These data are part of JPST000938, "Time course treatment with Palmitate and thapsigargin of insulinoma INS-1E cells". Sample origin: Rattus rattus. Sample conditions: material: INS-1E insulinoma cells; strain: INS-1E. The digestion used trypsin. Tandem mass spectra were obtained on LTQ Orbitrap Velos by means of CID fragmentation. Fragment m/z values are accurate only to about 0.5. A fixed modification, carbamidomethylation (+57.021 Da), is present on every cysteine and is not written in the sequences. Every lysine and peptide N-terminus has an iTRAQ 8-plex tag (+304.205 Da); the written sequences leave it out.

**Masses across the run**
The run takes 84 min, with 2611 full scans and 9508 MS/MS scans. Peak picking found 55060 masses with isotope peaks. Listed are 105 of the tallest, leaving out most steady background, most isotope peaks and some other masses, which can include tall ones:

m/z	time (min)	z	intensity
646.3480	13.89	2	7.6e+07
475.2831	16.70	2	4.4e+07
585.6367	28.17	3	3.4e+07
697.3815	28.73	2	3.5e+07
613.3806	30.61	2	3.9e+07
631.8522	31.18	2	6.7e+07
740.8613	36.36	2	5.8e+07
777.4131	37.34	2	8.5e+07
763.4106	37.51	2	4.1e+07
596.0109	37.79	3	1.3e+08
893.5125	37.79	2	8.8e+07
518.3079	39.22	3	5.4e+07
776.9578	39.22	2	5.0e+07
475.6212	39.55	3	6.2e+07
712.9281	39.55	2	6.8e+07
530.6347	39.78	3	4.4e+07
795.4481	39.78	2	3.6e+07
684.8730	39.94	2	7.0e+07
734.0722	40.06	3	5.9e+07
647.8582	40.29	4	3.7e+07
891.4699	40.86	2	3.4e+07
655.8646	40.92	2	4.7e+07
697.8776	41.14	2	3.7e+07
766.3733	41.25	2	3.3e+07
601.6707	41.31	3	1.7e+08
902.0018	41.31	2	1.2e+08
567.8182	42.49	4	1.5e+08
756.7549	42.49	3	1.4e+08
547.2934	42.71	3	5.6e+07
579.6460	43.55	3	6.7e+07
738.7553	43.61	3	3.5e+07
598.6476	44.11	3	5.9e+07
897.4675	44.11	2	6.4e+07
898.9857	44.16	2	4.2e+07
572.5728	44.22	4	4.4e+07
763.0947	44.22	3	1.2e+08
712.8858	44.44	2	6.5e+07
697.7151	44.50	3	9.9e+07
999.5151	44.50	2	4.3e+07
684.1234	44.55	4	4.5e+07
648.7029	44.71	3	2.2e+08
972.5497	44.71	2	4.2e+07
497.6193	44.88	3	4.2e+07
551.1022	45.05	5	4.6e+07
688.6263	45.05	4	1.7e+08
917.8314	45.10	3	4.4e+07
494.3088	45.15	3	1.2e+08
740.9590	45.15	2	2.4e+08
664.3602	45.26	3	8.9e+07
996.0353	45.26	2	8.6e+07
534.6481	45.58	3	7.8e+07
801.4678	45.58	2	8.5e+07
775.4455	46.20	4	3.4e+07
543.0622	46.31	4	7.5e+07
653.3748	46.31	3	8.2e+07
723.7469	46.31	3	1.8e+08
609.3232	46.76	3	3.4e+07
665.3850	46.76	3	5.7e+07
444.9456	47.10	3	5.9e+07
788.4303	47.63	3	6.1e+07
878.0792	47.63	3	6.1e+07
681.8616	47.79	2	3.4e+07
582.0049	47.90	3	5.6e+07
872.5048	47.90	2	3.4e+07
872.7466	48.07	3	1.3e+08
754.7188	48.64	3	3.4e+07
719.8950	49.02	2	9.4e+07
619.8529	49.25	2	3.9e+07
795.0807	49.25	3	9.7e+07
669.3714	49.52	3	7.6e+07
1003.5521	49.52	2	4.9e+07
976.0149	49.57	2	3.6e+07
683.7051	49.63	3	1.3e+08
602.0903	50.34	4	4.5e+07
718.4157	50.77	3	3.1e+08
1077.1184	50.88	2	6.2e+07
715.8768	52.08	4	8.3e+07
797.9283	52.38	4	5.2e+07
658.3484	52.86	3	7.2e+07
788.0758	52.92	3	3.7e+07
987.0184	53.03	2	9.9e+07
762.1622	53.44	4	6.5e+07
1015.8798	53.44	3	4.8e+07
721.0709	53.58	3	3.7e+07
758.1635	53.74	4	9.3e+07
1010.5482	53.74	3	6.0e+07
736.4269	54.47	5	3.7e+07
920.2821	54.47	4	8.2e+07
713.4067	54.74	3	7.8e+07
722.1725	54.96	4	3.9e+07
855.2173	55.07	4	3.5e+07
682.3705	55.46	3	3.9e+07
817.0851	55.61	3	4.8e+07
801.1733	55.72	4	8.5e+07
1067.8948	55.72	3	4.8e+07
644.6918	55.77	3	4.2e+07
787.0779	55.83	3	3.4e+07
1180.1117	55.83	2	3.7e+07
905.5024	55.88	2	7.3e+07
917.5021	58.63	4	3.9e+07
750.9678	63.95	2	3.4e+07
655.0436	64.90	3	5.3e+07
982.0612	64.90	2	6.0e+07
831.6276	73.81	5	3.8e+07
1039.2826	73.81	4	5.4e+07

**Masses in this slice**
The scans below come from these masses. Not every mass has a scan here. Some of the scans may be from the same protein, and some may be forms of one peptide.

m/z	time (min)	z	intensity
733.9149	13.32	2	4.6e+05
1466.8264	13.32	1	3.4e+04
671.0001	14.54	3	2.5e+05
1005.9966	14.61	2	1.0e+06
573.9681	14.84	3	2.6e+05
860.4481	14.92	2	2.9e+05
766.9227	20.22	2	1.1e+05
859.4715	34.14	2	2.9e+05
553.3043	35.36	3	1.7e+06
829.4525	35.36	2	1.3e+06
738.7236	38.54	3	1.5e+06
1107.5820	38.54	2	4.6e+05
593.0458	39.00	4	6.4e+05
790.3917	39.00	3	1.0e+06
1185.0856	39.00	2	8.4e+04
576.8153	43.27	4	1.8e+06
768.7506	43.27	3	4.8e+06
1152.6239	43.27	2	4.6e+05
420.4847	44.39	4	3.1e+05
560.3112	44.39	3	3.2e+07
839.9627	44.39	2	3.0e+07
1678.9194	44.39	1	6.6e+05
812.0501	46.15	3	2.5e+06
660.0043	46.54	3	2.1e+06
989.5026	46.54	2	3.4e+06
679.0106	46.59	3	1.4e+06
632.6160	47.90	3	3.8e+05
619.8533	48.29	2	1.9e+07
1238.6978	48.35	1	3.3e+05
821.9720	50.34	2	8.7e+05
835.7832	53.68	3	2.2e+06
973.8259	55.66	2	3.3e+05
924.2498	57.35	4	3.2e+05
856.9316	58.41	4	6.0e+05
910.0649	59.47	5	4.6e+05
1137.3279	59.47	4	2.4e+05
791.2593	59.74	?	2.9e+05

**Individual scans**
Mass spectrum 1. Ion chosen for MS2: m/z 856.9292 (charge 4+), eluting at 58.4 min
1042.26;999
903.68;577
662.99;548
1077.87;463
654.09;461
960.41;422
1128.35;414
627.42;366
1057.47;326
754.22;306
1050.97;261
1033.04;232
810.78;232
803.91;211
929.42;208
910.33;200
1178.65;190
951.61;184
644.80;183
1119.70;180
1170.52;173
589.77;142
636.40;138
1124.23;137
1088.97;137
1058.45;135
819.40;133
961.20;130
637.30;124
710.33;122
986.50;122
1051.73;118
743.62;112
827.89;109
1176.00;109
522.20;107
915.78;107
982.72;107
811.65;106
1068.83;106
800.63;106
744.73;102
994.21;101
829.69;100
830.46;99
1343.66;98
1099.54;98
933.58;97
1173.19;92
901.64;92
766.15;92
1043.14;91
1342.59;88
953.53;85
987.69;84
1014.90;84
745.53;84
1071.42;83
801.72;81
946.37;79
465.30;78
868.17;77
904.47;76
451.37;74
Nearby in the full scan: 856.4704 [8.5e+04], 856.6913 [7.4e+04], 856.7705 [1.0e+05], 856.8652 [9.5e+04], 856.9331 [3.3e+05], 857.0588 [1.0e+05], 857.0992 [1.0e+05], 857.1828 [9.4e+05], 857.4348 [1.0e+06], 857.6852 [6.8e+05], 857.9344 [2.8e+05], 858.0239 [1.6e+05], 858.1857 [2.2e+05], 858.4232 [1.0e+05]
Fragment assignments: 1178.65 y10, 654.09 y12++ +GA, 754.22 y14++ +SL, 810.78 y15++ +L, 910.33 y17++ +QA, 1042.26 y19++ +YT, 1077.87 y20++ +A, 1128.35 y21++ +T, 465.30 b1 +C, 522.20 b2 +G, 929.42 b5 +DYE, 986.50 b6 +G, 1057.47 b7 +A, 1170.52 b8 +L, 1342.59 b10 +TA, 868.17 b13++ +YTQ, 903.68 b14++ +A, 1124.23 b19++, 960.41 y18++ or b15++, 987.69 b6 isotope, 1058.45 b7 isotope
Best candidate: CGDYEGALTAYTQALSLGATPQDQAILHR
Confidence: 0.99

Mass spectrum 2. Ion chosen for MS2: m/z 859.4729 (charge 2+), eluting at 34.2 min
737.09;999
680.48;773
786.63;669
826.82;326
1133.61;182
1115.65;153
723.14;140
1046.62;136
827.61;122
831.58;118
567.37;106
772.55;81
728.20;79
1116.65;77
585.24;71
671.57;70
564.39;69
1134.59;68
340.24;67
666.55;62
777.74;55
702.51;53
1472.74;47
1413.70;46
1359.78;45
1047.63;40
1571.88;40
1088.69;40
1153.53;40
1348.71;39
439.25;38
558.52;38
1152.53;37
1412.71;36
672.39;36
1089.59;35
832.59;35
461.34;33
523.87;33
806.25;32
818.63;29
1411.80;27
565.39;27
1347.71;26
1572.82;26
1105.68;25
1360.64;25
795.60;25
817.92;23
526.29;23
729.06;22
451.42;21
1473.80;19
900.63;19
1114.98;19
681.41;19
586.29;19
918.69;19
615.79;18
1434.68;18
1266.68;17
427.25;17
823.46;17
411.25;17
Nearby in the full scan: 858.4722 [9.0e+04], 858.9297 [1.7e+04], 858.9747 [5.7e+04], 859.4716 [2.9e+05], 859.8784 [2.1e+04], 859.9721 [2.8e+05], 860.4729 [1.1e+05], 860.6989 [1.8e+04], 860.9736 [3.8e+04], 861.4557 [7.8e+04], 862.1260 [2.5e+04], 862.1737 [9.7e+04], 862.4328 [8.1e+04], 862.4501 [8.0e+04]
Fragment assignments: none made
Best candidate: none found

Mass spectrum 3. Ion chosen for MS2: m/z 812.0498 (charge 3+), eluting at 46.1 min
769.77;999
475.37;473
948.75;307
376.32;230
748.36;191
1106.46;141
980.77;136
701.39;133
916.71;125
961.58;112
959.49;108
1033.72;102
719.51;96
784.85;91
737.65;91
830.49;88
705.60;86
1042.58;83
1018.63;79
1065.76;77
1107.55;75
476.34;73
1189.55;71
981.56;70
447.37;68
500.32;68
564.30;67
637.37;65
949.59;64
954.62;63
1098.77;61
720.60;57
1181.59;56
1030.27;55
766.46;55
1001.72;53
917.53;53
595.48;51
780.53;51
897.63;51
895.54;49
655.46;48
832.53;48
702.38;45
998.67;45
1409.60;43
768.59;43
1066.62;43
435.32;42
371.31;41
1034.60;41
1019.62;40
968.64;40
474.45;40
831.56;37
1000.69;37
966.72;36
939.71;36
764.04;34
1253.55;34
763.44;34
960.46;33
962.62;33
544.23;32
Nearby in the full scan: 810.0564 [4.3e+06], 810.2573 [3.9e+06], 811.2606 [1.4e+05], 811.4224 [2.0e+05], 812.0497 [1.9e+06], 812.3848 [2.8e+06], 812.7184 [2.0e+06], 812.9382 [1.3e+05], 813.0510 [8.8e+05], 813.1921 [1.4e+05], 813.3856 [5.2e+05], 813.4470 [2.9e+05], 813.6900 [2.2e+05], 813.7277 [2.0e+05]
Fragment assignments: 1253.55 y9, 980.77 y15++, 376.32 b1 +A, 475.37 b2 +V, 719.51 b4 +PM[Oxidation], 832.53 b5 +I, 961.58 b6 +E, 1018.63 b7 +G, 1181.59 b8 +Y, 701.39 b4-H2O, 1000.69 b7-H2O, 447.37 a2, 737.65 y11++ or b10-H2O++, 476.34 b2 isotope, 702.38 b4-H2O isotope, 720.60 b4 isotope, 962.62 b6 isotope, 1019.62 b7 isotope
Best candidate: AVPM[Oxidation]IEGYM[Dioxidation]FEEHEMIR
Confidence: 0.15
Next best: AVPM[Oxidation]IEGYMFEEHEM[Dioxidation]IR, probability 0.15; AVP[Oxidation]MIEGYMFEEHEM[Dioxidation]IR, probability 0.05; something unlisted, probability 0.65
The doubt is over which residue is modified.

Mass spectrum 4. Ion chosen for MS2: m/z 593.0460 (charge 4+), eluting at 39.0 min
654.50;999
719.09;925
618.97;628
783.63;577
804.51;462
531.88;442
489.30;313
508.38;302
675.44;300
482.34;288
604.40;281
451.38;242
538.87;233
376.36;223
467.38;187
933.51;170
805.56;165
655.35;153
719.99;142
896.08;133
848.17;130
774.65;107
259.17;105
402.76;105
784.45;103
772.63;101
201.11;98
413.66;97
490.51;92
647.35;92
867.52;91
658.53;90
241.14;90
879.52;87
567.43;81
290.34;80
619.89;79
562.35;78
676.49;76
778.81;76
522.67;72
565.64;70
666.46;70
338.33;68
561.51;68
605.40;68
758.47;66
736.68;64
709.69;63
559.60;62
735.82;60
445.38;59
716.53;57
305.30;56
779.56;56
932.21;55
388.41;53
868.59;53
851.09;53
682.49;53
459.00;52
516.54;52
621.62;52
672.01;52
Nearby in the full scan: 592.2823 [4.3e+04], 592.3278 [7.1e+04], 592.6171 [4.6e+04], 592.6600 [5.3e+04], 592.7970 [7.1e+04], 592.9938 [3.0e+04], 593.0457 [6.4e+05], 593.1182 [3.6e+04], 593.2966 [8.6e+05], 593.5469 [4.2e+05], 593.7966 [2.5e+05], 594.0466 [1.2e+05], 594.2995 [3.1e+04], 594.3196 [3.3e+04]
Fragment assignments: 451.38 y1 +K, 508.38 y2 +G, 290.34 y3++ +A, 482.34 y6++ +HSC, 538.87 y7++ +L, 618.97 y8++ +C, 654.50 y9++ +A, 719.09 y10++ +E, 783.63 y11++ +E, 848.17 y12++ +E, 376.36 b1 +A, 489.30 b2 +L, 604.40 b3 +D, 675.44 b4 +A, 804.51 b5 +E, 402.76 b5++, 933.51 b6 +E, 531.88 b7++ +E, 567.43 b8++ +A, 647.35 b9++ +C, 772.63 b11++ +LH, 896.08 b13++ +SC, 562.35 y3-NH3, 605.40 b3 isotope, 676.49 b4 isotope, 805.56 b5 isotope
Best candidate: ALDAEEEACLHSCAGK
Confidence: 0.99

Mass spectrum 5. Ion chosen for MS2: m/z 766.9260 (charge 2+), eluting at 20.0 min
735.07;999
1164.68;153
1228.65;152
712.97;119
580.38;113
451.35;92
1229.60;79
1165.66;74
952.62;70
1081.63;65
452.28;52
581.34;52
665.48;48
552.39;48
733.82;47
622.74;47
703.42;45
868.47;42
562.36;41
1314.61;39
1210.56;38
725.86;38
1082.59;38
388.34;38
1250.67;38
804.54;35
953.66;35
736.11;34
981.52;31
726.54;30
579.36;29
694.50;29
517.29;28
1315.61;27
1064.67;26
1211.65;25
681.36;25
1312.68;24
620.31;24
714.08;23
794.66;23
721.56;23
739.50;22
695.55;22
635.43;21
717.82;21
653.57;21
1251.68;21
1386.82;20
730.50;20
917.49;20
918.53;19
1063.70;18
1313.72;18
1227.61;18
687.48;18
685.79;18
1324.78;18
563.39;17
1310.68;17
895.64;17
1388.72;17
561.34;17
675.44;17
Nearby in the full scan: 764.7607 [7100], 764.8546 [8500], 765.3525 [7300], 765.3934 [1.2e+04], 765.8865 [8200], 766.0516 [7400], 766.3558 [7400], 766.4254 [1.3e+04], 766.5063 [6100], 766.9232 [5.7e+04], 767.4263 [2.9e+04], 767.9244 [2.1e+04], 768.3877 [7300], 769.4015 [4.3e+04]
Fragment assignments: 451.35 y1 +K, 552.39 y2 +T, 665.48 y3 +L, 794.66 y4 +E, 952.62 y6 +GT, 1081.63 y7 +E, 452.28 b1 +M[Oxidation], 581.34 b2 +E, 739.50 b4 +GT, 868.47 b5 +E, 981.52 b6 +L, 1082.59 b7 +T, 620.31 b3-H2O, 953.66 y6 isotope
Best candidate: M[Oxidation]EGTELTK
Confidence: 0.99

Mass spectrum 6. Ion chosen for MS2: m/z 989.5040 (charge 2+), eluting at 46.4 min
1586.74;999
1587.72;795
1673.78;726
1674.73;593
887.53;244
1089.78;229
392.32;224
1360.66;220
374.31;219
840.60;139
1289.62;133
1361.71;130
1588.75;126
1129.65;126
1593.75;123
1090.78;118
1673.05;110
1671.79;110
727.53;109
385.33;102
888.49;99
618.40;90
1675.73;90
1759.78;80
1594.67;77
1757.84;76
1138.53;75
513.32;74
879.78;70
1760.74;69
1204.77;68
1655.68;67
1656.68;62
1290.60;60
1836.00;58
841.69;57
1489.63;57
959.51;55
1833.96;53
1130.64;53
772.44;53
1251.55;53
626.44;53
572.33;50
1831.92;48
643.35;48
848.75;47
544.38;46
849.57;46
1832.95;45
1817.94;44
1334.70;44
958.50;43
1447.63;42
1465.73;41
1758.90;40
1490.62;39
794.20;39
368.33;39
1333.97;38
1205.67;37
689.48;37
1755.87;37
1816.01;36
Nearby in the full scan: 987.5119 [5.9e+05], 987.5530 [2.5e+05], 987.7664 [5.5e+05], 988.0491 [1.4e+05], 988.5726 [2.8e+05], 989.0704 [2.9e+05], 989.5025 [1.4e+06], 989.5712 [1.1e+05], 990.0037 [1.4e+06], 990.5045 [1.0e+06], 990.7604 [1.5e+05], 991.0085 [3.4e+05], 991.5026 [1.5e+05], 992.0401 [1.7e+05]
Fragment assignments: 385.33 y3 +PLR, 513.32 y4 +Q, 626.44 y5 +L, 727.53 y6 +T, 840.60 y7 +L, 1129.65 y9 +CE, 1289.62 y10 +C, 1360.66 y11 +A, 1489.63 y12 +E, 1586.74 y13 +P, 392.32 b1 +S, 618.40 b3 +PE, 689.48 b4 +A, 1138.53 b7 +CCE, 1251.55 b8 +L, 1465.73 b10 +TL, 1593.75 b11 +Q, 368.33 y3-NH3, 1334.70 b9-H2O, 1673.78 b12-NH3, 841.69 y7 isotope, 1130.64 y9 isotope, 1290.60 y10 isotope, 1361.71 y11 isotope, 1490.62 y12 isotope, 1587.72 y13 isotope, 1594.67 b11 isotope, 1674.73 b12-NH3 isotope
Best candidate: SPEACCELTLQPLR
Confidence: 0.99

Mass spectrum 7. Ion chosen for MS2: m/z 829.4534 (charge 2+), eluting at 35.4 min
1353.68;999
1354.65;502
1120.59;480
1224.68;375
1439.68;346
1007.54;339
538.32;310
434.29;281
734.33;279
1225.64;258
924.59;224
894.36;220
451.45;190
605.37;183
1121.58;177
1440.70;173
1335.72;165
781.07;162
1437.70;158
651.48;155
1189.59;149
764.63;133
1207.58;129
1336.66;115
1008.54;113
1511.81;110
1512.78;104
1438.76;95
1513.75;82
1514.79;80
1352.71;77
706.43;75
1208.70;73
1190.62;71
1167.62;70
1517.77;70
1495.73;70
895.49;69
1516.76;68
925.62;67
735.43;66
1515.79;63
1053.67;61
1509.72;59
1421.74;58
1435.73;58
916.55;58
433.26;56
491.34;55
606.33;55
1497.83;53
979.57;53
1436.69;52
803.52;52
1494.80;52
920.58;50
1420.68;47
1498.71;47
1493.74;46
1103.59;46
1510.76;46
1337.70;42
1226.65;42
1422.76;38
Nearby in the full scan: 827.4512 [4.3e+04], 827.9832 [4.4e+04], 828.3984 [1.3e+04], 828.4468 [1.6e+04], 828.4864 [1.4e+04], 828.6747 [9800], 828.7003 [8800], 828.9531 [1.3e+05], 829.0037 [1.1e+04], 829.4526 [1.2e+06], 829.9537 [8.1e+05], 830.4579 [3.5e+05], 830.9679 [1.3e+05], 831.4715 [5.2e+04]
Fragment assignments: 451.45 y1 +K, 538.32 y2 +S, 651.48 y3 +L, 764.63 y4 +L, 924.59 y5 +C, 1053.67 y6 +E, 1167.62 y7 +N, 1224.68 y8 +G, 434.29 b1 +E, 491.34 b2 +G, 605.37 b3 +N, 734.33 b4 +E, 894.36 b5 +C, 1007.54 b6 +L, 1120.59 b7 +L, 1207.58 b8 +S, 433.26 y1-H2O, 1103.59 b7-NH3, 1189.59 b8-H2O, 706.43 a4, 979.57 a6, 606.33 b3 isotope, 735.43 b4 isotope, 895.49 b5 isotope, 925.62 y5 isotope, 1008.54 b6 isotope, 1121.58 b7 isotope, 1208.70 b8 isotope, 1225.64 y8 isotope
Best candidate: EGNECLLSK
Confidence: 0.99

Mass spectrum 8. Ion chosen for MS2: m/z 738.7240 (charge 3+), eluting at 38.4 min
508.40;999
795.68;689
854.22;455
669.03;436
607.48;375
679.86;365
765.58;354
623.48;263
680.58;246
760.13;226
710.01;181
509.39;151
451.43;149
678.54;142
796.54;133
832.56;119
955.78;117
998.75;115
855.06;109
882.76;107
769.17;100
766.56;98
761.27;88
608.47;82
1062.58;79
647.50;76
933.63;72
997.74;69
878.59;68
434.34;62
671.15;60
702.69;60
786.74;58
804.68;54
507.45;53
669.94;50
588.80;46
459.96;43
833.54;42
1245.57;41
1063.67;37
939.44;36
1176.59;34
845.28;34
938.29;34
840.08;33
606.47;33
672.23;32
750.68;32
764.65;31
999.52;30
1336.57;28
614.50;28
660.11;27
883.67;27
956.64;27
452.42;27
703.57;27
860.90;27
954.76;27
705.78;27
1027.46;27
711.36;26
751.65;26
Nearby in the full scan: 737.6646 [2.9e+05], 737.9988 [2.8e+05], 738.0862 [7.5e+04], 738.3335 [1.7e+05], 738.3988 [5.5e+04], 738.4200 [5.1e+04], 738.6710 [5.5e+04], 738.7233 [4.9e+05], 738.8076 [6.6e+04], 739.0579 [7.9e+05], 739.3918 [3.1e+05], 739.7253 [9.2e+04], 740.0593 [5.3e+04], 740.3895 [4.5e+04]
Fragment assignments: 451.43 y1 +K, 508.40 y2 +G, 607.48 y3 +V, 678.54 y4 +A, 765.58 y5 +S, 878.59 y6 +I, 647.50 b3 +ENV, 832.56 b5 +NA, 933.63 b6 +T, 1062.58 b7 +E, 1176.59 b8 +N, 669.03 b9++ +C, 769.17 b11++ +IS, 854.22 b13++ +AV, 760.13 b11-H2O++, 795.68 b12-H2O++, 882.76 b14++ or y14-NH3++, 452.42 y1 isotope, 509.39 y2 isotope, 608.47 y3 isotope, 766.56 y5 isotope, 833.54 b5 isotope, 1063.67 b7 isotope
Best candidate: ENVNATENCISAVGK
Confidence: 0.99

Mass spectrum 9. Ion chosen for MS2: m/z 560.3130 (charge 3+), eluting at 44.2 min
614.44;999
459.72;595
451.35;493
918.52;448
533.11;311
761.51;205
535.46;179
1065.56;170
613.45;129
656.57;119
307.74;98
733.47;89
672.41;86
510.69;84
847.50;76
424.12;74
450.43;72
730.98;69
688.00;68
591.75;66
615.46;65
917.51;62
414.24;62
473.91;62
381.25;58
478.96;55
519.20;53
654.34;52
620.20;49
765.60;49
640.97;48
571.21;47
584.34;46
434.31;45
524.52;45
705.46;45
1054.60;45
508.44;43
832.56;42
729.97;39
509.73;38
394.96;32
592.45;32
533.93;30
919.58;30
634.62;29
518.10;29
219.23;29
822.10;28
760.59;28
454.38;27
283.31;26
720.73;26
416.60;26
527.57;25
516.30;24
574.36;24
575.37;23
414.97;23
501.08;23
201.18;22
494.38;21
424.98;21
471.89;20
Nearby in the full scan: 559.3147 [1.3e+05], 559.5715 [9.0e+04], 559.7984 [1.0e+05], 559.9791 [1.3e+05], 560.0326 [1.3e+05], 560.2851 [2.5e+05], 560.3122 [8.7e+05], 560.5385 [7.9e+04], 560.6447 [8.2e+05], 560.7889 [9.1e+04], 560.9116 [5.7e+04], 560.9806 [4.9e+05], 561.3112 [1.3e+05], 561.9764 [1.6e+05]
Fragment assignments: 451.35 y1 +K, 614.44 y2 +Y, 307.74 y2++, 761.51 y3 +F, 832.56 y4 +A, 473.91 y5++ +N, 733.47 b4, 847.50 b5 +N, 918.52 b6 +A, 459.72 b6++, 1065.56 b7 +F, 533.11 b7++, 535.46 a2, 592.45 a3, 615.46 y2 isotope, 919.58 b6 isotope
Best candidate: EEGLNAFYK
Confidence: 0.99

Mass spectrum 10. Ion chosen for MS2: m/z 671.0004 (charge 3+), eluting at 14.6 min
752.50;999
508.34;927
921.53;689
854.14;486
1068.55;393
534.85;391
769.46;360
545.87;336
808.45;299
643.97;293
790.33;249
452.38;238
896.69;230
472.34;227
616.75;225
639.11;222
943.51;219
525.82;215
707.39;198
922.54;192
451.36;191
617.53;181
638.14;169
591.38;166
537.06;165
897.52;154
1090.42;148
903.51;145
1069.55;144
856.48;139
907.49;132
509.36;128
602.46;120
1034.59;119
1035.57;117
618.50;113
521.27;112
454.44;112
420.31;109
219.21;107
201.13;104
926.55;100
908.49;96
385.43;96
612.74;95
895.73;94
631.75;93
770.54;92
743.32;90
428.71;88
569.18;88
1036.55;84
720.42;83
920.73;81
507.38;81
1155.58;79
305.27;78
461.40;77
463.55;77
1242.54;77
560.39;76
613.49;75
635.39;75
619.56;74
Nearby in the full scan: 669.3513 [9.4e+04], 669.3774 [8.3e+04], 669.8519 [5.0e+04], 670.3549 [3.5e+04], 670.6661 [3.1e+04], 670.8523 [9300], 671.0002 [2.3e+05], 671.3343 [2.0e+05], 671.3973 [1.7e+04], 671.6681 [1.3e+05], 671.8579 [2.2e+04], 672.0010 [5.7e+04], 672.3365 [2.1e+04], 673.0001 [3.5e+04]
Fragment assignments: 451.36 y1 +K, 508.34 y2 +G, 769.46 y4 +NM[Oxidation], 385.43 y4++, 856.48 y5 +S, 943.51 y6 +S, 472.34 y6++, 1090.42 y7 +M[Oxidation], 545.87 y7++, 602.46 y8++ +I, 521.27 b2 +SE, 707.39 b4 +GE, 808.45 b5 +T, 921.53 b6 +I, 461.40 b6++, 1068.55 b7 +M[Oxidation], 534.85 b7++, 1155.58 b8 +S, 1242.54 b9 +S, 752.50 b11++ +NM[Oxidation], 643.97 y9-H2O++, 560.39 b3-H2O, 790.33 b5-H2O, 903.51 b6-H2O, 452.38 b6-H2O++, 525.82 b7-H2O++, 743.32 b11-H2O++, 509.36 y2 isotope, 770.54 y4 isotope, 922.54 b6 isotope, 1069.55 b7 isotope
Best candidate: SEGETIM[Oxidation]SSNM[Oxidation]GK
Confidence: 0.99

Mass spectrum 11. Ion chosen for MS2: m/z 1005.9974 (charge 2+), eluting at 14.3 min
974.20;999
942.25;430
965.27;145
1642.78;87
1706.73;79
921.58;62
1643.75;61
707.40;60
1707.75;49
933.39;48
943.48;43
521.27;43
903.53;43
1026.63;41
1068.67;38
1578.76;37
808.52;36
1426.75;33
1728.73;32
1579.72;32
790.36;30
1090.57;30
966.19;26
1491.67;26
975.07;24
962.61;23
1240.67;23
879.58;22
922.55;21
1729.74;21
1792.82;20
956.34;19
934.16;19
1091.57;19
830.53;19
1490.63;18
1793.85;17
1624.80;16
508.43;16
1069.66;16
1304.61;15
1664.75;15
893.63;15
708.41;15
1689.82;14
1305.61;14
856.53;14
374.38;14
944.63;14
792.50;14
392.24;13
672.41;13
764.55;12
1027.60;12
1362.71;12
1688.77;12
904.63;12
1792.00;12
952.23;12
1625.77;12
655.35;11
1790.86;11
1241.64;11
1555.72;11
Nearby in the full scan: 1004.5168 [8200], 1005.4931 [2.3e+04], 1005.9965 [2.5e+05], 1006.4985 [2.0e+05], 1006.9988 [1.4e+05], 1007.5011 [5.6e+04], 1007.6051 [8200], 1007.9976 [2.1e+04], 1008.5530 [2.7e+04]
The same neutral mass as scan 10, in a different charge state and at about the same time. The peaks in common include scan 10's b2, b4, b5, b6, b7 and y7.
Fragment assignments: 1090.57 y7, 521.27 b2 +SE, 707.40 b4 +GE, 808.52 b5 +T, 921.58 b6 +I, 1068.67 b7 +M[Oxidation], 790.36 b5-H2O, 903.53 b6-H2O, 708.41 b4 isotope, 904.63 b6-H2O isotope, 922.55 b6 isotope, 1069.66 b7 isotope, 1091.57 y7 isotope
Best candidate: SEGETIM[Oxidation]SSNM[Oxidation]GK
Confidence: 0.90

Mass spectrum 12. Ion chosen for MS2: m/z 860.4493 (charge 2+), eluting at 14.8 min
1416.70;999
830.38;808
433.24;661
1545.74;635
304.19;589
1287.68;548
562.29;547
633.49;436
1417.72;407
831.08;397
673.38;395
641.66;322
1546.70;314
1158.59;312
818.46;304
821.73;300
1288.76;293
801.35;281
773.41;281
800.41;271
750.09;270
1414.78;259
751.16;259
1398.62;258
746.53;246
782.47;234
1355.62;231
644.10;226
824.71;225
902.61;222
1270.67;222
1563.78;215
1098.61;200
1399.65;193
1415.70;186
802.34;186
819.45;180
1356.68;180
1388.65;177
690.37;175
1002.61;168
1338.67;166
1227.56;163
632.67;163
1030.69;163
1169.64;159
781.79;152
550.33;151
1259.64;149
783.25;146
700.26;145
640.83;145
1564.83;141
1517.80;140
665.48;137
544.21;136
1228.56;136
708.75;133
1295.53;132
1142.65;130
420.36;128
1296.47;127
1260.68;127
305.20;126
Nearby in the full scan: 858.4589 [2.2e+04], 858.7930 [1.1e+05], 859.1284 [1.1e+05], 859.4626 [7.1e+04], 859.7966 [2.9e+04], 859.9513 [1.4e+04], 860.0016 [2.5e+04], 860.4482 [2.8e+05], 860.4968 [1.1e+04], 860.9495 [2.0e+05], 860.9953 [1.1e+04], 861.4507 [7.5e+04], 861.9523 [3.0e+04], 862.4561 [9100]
Fragment assignments: 304.19 y2 +ER, 690.37 y5 +QEE, 818.46 y6 +Q, 1158.59 y9 +ALR, 1287.68 y10 +E, 633.49 b3 +QEA, 746.53 b4 +L, 902.61 b5 +R, 1030.69 b6 +Q, 1416.70 b9 +QEE, 1545.74 b10 +E, 773.41 b10++, 800.41 y6-H2O, 801.35 y6-NH3, 1270.67 b8-NH3, 1002.61 a6, 1517.80 a10, 433.24 y3 or b1, 562.29 y4 or b2, 802.34 y6-NH3 isotope, 819.45 y6 isotope, 1288.76 y10 isotope, 1417.72 b9 isotope, 1546.70 b10 isotope
Best candidate: QEALRQQEEER
Confidence: 0.99

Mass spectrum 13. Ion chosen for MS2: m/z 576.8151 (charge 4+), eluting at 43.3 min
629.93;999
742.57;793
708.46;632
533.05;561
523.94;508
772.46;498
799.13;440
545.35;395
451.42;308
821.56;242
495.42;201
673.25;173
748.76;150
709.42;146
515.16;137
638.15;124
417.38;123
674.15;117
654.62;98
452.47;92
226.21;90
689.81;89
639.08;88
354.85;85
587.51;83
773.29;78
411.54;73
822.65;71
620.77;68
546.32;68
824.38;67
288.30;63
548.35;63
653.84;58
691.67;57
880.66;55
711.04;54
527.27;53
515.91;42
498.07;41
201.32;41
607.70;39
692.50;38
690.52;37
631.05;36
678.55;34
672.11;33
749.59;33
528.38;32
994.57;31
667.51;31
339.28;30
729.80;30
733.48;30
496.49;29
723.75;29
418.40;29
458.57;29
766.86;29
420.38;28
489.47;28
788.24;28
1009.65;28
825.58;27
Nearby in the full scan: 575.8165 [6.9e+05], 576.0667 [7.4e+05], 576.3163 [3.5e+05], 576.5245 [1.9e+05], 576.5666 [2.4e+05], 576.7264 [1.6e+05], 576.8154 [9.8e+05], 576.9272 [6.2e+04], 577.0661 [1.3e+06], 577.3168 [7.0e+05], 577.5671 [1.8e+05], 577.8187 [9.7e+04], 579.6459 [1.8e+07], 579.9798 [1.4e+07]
Fragment assignments: 288.30 y2 +IR, 417.38 y3 +E, 545.35 y4 +Q, 708.46 y5 +Y, 354.85 y5++, 821.56 y6 +L, 523.94 y8++ +PQ, 678.55 b7++, 742.57 b8++ +Q, 799.13 b9++ +L, 880.66 b10++ +Y, 690.52 y5-H2O, 515.16 b4++ or y8-H2O++, 629.93 b6++ or y10-H2O++, 418.40 y3 isotope, 546.32 y4 isotope, 709.42 y5 isotope, 822.65 y6 isotope
Best candidate: GSFKDDPQLYQEIR
Confidence: 0.99

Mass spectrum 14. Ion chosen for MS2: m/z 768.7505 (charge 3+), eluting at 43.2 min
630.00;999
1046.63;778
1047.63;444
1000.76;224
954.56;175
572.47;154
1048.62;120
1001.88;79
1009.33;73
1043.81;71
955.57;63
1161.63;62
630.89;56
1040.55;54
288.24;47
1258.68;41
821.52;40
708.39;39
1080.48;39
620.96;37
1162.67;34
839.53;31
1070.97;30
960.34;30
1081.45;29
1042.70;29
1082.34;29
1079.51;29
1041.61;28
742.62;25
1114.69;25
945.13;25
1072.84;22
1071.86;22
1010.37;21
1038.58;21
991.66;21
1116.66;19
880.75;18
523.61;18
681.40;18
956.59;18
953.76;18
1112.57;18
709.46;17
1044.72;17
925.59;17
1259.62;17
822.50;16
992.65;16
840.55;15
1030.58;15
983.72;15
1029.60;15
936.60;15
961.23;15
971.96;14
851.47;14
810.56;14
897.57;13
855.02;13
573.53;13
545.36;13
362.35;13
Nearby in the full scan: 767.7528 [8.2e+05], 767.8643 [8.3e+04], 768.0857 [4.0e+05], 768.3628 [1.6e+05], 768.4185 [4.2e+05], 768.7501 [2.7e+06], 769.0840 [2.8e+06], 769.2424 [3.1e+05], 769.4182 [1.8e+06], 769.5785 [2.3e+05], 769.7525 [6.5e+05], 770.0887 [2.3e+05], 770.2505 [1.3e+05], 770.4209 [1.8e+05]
Same neutral mass as scan 13, at another charge and at about the same time. Shared peaks include scan 13's b8++, y2, y5 and y6.
Fragment assignments: 288.24 y2 +IR, 708.39 y5 +YQE, 821.52 y6 +L, 1046.63 y8 +PQ, 1161.63 y9 +D, 1258.68 b6, 630.00 b6++, 742.62 b8++ +PQ, 1009.33 b12++, 572.47 b5++ or y9-H2O++, 1000.76 b12-NH3++ or a4, 709.46 y5 isotope, 822.50 y6 isotope, 1047.63 y8 isotope, 1162.67 y9 isotope, 1259.62 b6 isotope
Best candidate: GSFKDDPQLYQEIR
Confidence: 0.99

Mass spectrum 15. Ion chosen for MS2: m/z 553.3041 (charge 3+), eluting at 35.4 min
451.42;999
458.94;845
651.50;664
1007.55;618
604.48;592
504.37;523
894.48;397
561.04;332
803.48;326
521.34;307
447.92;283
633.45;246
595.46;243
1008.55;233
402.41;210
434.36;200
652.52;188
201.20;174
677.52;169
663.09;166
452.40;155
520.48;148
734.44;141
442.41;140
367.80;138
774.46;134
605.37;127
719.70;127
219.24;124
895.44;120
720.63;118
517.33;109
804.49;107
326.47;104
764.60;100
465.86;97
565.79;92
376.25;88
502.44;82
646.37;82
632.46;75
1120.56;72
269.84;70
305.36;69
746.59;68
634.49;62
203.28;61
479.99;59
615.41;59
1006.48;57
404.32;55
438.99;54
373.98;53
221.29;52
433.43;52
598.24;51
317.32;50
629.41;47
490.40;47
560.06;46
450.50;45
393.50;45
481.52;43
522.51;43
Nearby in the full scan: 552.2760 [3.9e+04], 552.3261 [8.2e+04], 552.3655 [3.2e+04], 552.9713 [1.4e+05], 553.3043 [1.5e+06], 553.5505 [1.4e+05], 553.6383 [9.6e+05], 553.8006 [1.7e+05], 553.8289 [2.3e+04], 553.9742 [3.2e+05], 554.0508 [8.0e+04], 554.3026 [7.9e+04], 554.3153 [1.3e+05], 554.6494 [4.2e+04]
The same neutral mass as scan 7, at another charge and at about the same time. The peaks in common include scan 7's b1, b4, b5, b6, b7, y1, y3 and y4.
Fragment assignments: 451.42 y1 +K, 269.84 y2++ +S, 651.50 y3 +L, 326.47 y3++, 764.60 y4 +L, 434.36 b1 +E, 734.44 b4 +GNE, 367.80 b4++, 894.48 b5 +C, 447.92 b5++, 1007.55 b6 +L, 504.37 b6++, 1120.56 b7 +L, 561.04 b7++, 604.48 b8++ +S, 433.43 y1-H2O, 520.48 y2-H2O, 633.45 y3-H2O, 746.59 y4-H2O, 373.98 y4-H2O++, 438.99 b5-H2O++, 595.46 b8-H2O++, 452.40 y1 isotope, 652.52 y3 isotope, 895.44 b5 isotope, 1008.55 b6 isotope
Best candidate: EGNECLLSK
Confidence: 0.99

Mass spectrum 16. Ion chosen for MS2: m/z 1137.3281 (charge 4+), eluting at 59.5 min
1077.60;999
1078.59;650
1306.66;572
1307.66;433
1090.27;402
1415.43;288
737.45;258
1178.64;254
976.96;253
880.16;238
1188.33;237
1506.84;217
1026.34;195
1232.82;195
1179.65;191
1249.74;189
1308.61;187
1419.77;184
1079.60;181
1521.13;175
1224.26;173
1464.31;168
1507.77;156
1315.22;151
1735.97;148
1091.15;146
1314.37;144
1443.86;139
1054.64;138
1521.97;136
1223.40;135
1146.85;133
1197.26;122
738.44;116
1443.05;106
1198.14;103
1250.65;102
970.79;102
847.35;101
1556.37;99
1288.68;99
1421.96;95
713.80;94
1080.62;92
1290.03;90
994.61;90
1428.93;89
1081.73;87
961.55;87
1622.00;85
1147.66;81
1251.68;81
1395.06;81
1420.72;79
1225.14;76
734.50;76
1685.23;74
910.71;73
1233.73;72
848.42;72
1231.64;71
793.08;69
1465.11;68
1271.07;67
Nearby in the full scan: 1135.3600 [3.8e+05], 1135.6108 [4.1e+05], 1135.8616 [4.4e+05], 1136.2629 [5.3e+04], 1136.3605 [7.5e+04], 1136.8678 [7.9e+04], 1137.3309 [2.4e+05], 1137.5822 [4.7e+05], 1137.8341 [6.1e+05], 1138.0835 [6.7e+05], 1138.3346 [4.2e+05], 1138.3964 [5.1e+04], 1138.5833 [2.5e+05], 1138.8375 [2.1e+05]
Compared with scan 1, this peptide measures about 1121.60 Da heavier. The peaks in common include scan 1's y10. Shifted by that mass, divided by the ion's charge: that scan's b13++ to 1428.93 (b20++ here), b14++ to 1464.31 (b21++ here), b19++ to 1685.23 (b26++ here).
Fragment assignments: 737.45 y6, 1077.60 y9 +PQD, 1178.64 y10 +T, 1249.74 y11 +A, 1306.66 y12 +G, 1419.77 y13 +L, 1506.84 y14 +S, 1395.06 y26++, 734.50 b4, 847.35 b5 +L, 994.61 b6 +F, 880.16 b10++, 961.55 b11++ +Y, 1054.64 b13++ +EG, 1090.27 b14++ +A, 1146.85 b15++ +L, 1197.26 b16++ +T, 1232.82 b17++ +A, 1314.37 b18++ +Y, 1428.93 b20++ +TQ, 1464.31 b21++ +A, 1685.23 b26++, 1231.64 y11-H2O, 1288.68 y12-H2O, 738.44 y6 isotope, 1078.59 y9 isotope, 1179.65 y10 isotope, 1250.65 y11 isotope, 1307.66 y12 isotope, 1420.72 y13 isotope, 1507.77 y14 isotope
Best candidate: EGNELFKCGDYEGALTAYTQALSLGATPQDQAILHR
Confidence: 0.99

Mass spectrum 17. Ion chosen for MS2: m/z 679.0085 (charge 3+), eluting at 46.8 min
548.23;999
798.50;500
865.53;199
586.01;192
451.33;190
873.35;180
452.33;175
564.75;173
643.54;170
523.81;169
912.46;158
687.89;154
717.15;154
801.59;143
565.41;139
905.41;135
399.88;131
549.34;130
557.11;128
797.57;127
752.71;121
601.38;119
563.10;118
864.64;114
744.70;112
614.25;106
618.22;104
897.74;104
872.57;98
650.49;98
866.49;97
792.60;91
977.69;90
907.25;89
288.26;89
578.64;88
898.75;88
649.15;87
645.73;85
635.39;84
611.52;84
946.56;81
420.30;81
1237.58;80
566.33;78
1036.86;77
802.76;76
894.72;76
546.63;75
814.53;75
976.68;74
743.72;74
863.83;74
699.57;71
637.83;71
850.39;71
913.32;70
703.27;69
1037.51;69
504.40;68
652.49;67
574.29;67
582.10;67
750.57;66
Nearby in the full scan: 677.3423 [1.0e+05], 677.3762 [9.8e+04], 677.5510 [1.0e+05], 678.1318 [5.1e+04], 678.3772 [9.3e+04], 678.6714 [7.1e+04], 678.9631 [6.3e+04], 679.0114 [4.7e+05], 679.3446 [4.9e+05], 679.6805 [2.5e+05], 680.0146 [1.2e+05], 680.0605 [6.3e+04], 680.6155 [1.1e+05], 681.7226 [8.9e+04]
Fragment assignments: 451.33 y3 +FER, 548.23 y4 +P, 798.50 y6 +HL, 399.88 y6++, 586.01 y10++, 643.54 y11++ +D, 792.60 y14++ +LQG, 565.41 b2 +M[Oxidation]L, 750.57 b4 +QG, 865.53 b5 +D, 1037.51 b7 +GD, 1237.58 b9 +TV, 687.89 b10++ +H, 744.70 b11++ +L, 549.34 y4 isotope
Best candidate: M[Oxidation]LQGDGDTVHLPFER
Confidence: 0.99

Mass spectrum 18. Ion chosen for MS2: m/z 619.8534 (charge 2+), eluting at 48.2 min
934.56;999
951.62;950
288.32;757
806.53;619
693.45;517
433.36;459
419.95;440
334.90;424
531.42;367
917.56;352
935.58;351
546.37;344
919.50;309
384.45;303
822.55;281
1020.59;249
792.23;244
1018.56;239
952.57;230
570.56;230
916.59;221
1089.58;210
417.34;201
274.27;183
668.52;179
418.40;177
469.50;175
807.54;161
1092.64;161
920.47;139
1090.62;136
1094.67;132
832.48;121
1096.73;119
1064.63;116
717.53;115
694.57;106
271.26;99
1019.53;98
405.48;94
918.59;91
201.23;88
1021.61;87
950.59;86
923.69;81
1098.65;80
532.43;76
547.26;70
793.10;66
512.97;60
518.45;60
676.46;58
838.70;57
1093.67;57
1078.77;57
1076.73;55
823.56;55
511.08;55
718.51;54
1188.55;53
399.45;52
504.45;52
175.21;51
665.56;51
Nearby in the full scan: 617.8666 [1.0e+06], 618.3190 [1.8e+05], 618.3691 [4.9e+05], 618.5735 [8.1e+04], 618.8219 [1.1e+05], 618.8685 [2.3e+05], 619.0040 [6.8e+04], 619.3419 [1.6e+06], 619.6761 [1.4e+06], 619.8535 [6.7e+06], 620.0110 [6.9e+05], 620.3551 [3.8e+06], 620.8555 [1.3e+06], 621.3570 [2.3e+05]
Fragment assignments: 175.21 y1 +R, 288.32 y2 +L, 417.34 y3 +E, 546.37 y4 +E, 693.45 y5 +F, 806.53 y6 +L, 433.36 b1 +Q, 822.55 b4 +LFE, 951.62 b5 +E, 1064.63 b6 +L, 271.26 y2-NH3, 399.45 y3-H2O, 934.56 b5-NH3, 405.48 a1, 518.45 a2, 665.56 a3, 547.26 y4 isotope, 694.57 y5 isotope, 807.54 y6 isotope, 823.56 b4 isotope, 935.58 b5-NH3 isotope, 952.57 b5 isotope
Best candidate: QLFEELR
Confidence: 0.99

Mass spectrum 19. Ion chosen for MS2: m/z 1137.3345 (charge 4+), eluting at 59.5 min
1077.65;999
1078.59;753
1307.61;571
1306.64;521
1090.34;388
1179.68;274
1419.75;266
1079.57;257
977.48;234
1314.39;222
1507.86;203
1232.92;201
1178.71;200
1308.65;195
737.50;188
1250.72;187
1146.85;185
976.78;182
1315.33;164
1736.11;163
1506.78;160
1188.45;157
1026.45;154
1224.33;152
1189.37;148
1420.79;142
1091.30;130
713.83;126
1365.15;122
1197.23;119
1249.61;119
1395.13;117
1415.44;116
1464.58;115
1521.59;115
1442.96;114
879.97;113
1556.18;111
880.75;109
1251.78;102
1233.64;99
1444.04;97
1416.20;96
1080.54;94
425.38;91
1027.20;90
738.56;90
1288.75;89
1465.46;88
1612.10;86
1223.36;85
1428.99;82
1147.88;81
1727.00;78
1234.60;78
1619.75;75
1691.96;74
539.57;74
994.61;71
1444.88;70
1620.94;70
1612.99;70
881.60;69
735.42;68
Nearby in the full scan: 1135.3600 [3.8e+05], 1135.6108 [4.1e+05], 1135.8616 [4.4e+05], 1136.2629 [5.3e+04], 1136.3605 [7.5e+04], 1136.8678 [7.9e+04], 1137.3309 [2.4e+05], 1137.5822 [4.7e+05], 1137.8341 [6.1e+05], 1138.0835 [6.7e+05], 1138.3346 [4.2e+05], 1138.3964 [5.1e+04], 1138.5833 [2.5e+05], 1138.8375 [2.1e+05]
The same precursor as scan 16 and at about the same time. The peaks in common include that scan's b21++, y6, y10, y11, y12, y13, y14 and y26++.
Fragment assignments: 425.38 y3 +LHR, 737.50 y6 +QAI, 539.57 y9++ +PQD, 1178.71 y10 +T, 1249.61 y11 +A, 1306.64 y12 +G, 1419.75 y13 +L, 1506.78 y14 +S, 1619.75 y15 +L, 1395.13 y26++, 994.61 b6, 713.83 b7++ +K, 879.97 b10++ +CGD, 1090.34 b14++, 1146.85 b15++ +L, 1197.23 b16++ +T, 1232.92 b17++ +A, 1314.39 b18++ +Y, 1365.15 b19++ +T, 1428.99 b20++ +Q, 1464.58 b21++ +A, 1288.75 y12-H2O, 977.48 b6-NH3, 1077.65 y9 or y20++, 738.56 y6 isotope, 1420.79 y13 isotope
Best candidate: EGNELFKCGDYEGALTAYTQALSLGATPQDQAILHR
Confidence: 0.99

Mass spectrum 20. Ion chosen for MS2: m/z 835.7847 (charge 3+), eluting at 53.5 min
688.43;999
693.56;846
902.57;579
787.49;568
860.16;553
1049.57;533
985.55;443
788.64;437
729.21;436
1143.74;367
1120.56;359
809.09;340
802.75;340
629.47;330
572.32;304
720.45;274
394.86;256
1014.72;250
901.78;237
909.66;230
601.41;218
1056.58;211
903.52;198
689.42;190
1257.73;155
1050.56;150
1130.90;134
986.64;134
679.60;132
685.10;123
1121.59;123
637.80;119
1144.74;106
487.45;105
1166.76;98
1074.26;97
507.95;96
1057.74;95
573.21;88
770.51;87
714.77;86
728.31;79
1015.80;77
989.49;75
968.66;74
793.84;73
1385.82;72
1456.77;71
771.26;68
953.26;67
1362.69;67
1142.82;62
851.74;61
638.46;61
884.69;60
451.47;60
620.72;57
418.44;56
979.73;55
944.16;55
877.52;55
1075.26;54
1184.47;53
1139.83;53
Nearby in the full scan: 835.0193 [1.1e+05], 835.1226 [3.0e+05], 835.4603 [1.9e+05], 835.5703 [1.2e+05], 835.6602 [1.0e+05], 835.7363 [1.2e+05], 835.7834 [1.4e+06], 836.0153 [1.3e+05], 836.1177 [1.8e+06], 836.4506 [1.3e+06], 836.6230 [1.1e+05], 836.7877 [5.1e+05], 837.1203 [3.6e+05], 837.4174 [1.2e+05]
Fragment assignments: 487.45 y4, 601.41 y5 +N, 688.43 y6 +S, 787.49 y7 +V, 902.57 y8 +D, 1049.57 y9 +M[Oxidation], 1120.56 y10 +A, 1362.69 y12 +NQ, 418.44 b1 +I, 394.86 b4++ +RVD, 451.47 b5++ +I, 1014.72 b6 +L, 507.95 b6++, 1143.74 b7 +E, 572.32 b7++, 1257.73 b8 +N, 629.47 b8++, 1385.82 b9 +Q, 693.56 b9++, 1456.77 b10 +A, 729.21 b10++, 802.75 b11++ +M[Oxidation], 860.16 b12++ +D, 909.66 b13++ +V, 953.26 b14++ +S, 1074.26 b16++ +NQ, 1130.90 b17++ +L, 944.16 b14-H2O++, 770.51 b4-H2O or y7-NH3, 689.42 y6 isotope, 903.52 y8 isotope, 1015.80 b6 isotope, 1050.56 y9 isotope, 1121.59 y10 isotope, 1144.74 b7 isotope
Best candidate: IRVDILENQAM[Oxidation]DVSNQLAR
Confidence: 0.99

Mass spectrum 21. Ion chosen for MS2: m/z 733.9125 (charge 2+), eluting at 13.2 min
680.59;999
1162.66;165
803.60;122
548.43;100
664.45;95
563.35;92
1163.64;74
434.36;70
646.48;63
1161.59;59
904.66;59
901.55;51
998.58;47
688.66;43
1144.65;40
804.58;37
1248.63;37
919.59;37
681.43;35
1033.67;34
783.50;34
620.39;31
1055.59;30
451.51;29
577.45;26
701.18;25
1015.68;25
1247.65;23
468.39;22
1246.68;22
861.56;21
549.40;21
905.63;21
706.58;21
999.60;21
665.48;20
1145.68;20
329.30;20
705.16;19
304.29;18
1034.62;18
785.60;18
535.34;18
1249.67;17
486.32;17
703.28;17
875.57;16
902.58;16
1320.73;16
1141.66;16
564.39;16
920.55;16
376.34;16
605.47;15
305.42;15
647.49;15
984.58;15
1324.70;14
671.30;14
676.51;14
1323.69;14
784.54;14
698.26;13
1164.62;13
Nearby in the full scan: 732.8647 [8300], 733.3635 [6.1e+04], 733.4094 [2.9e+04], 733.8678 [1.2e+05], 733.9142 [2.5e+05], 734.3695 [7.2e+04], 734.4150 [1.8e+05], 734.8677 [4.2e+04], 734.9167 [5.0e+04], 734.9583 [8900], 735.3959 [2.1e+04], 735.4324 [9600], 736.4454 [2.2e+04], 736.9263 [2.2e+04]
Fragment assignments: 451.51 y1 +K, 548.43 y2 +P, 706.58 y4 +GT, 803.60 y5 +P, 904.66 y6 +T, 1033.67 y7 +E, 563.35 b2 +EE, 664.45 b3 +T, 919.59 b6 +PGT, 688.66 y4-H2O, 1015.68 y7-H2O, 646.48 b3-H2O, 901.55 b6-H2O, 998.58 b7-H2O, 549.40 y2 isotope, 564.39 b2 isotope, 647.49 b3-H2O isotope, 665.48 b3 isotope, 804.58 y5 isotope, 902.58 b6-H2O isotope, 905.63 y6 isotope, 920.55 b6 isotope, 1034.62 y7 isotope
Best candidate: EETPGTPK
Confidence: 0.85
Next best: something unlisted, probability 0.15

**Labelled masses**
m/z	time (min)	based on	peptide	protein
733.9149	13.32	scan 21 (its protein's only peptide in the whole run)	EETPGTPK	Sec62 (rests on one peptide)
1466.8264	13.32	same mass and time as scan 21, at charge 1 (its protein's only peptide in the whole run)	EETPGTPK	Sec62 (rests on one peptide)
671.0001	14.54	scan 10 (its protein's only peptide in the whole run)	SEGETIM[Oxidation]SSNM[Oxidation]GK	Arcn1 (rests on one peptide)
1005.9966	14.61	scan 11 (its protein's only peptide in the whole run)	SEGETIM[Oxidation]SSNM[Oxidation]GK	Arcn1 (rests on one peptide)
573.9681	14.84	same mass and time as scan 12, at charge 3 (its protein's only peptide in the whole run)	QEALRQQEEER	Cplx2 (rests on one peptide)
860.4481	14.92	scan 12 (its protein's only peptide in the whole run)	QEALRQQEEER	Cplx2 (rests on one peptide)
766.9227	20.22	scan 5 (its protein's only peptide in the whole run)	M[Oxidation]EGTELTK	Bbx (rests on one peptide)
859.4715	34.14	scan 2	unassigned	-
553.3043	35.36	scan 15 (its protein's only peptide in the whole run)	EGNECLLSK	Birc6 (rests on one peptide)
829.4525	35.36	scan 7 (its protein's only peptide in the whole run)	EGNECLLSK	Birc6 (rests on one peptide)
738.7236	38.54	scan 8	ENVNATENCISAVGK	Ipo5
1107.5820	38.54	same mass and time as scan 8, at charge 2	ENVNATENCISAVGK	Ipo5
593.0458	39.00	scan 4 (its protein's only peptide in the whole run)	ALDAEEEACLHSCAGK	Timm10b (rests on one peptide)
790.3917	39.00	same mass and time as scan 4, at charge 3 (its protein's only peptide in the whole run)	ALDAEEEACLHSCAGK	Timm10b (rests on one peptide)
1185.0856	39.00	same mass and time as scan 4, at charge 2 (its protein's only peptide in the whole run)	ALDAEEEACLHSCAGK	Timm10b (rests on one peptide)
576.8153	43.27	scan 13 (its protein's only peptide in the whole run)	GSFKDDPQLYQEIR	Arhgef16 (rests on one peptide)
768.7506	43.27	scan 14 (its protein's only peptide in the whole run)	GSFKDDPQLYQEIR	Arhgef16 (rests on one peptide)
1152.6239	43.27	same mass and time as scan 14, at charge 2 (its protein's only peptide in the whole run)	GSFKDDPQLYQEIR	Arhgef16 (rests on one peptide)
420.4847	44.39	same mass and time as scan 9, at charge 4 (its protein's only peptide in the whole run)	EEGLNAFYK	Slc25a3 (rests on one peptide)
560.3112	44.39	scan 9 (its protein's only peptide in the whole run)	EEGLNAFYK	Slc25a3 (rests on one peptide)
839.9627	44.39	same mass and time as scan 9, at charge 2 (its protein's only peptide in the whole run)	EEGLNAFYK	Slc25a3 (rests on one peptide)
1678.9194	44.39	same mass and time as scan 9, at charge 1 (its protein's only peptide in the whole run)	EEGLNAFYK	Slc25a3 (rests on one peptide)
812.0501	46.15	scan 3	AVPM[Oxidation]IEGYM[Dioxidation]FEEHEMIR (only a guess)	Unc45a, if the peptide is right
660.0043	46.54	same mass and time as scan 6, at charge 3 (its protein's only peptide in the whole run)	SPEACCELTLQPLR	Urod (rests on one peptide)
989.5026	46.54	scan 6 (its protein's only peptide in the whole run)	SPEACCELTLQPLR	Urod (rests on one peptide)
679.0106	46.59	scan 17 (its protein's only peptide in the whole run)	M[Oxidation]LQGDGDTVHLPFER	Slc4a7 (rests on one peptide)
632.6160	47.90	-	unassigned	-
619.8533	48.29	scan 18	QLFEELR	a variant or close relative of Pkm
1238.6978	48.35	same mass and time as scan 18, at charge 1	QLFEELR	a variant or close relative of Pkm
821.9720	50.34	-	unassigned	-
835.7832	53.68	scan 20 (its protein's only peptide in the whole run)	IRVDILENQAM[Oxidation]DVSNQLAR	Gstm4 (rests on one peptide)
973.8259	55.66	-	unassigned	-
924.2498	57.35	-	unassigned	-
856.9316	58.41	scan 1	CGDYEGALTAYTQALSLGATPQDQAILHR	Unc45a
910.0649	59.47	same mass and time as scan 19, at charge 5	EGNELFKCGDYEGALTAYTQALSLGATPQDQAILHR	Unc45a
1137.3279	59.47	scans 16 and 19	EGNELFKCGDYEGALTAYTQALSLGATPQDQAILHR	Unc45a
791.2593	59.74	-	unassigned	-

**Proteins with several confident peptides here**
- Scans 1, 16 and 19: 2 peptides of Protein unc-45 homolog A (Unc45a, Q32PZ3, Rattus norvegicus). These scans cover residues 27-62 of its 944 residues. Scan 3 may belong here too.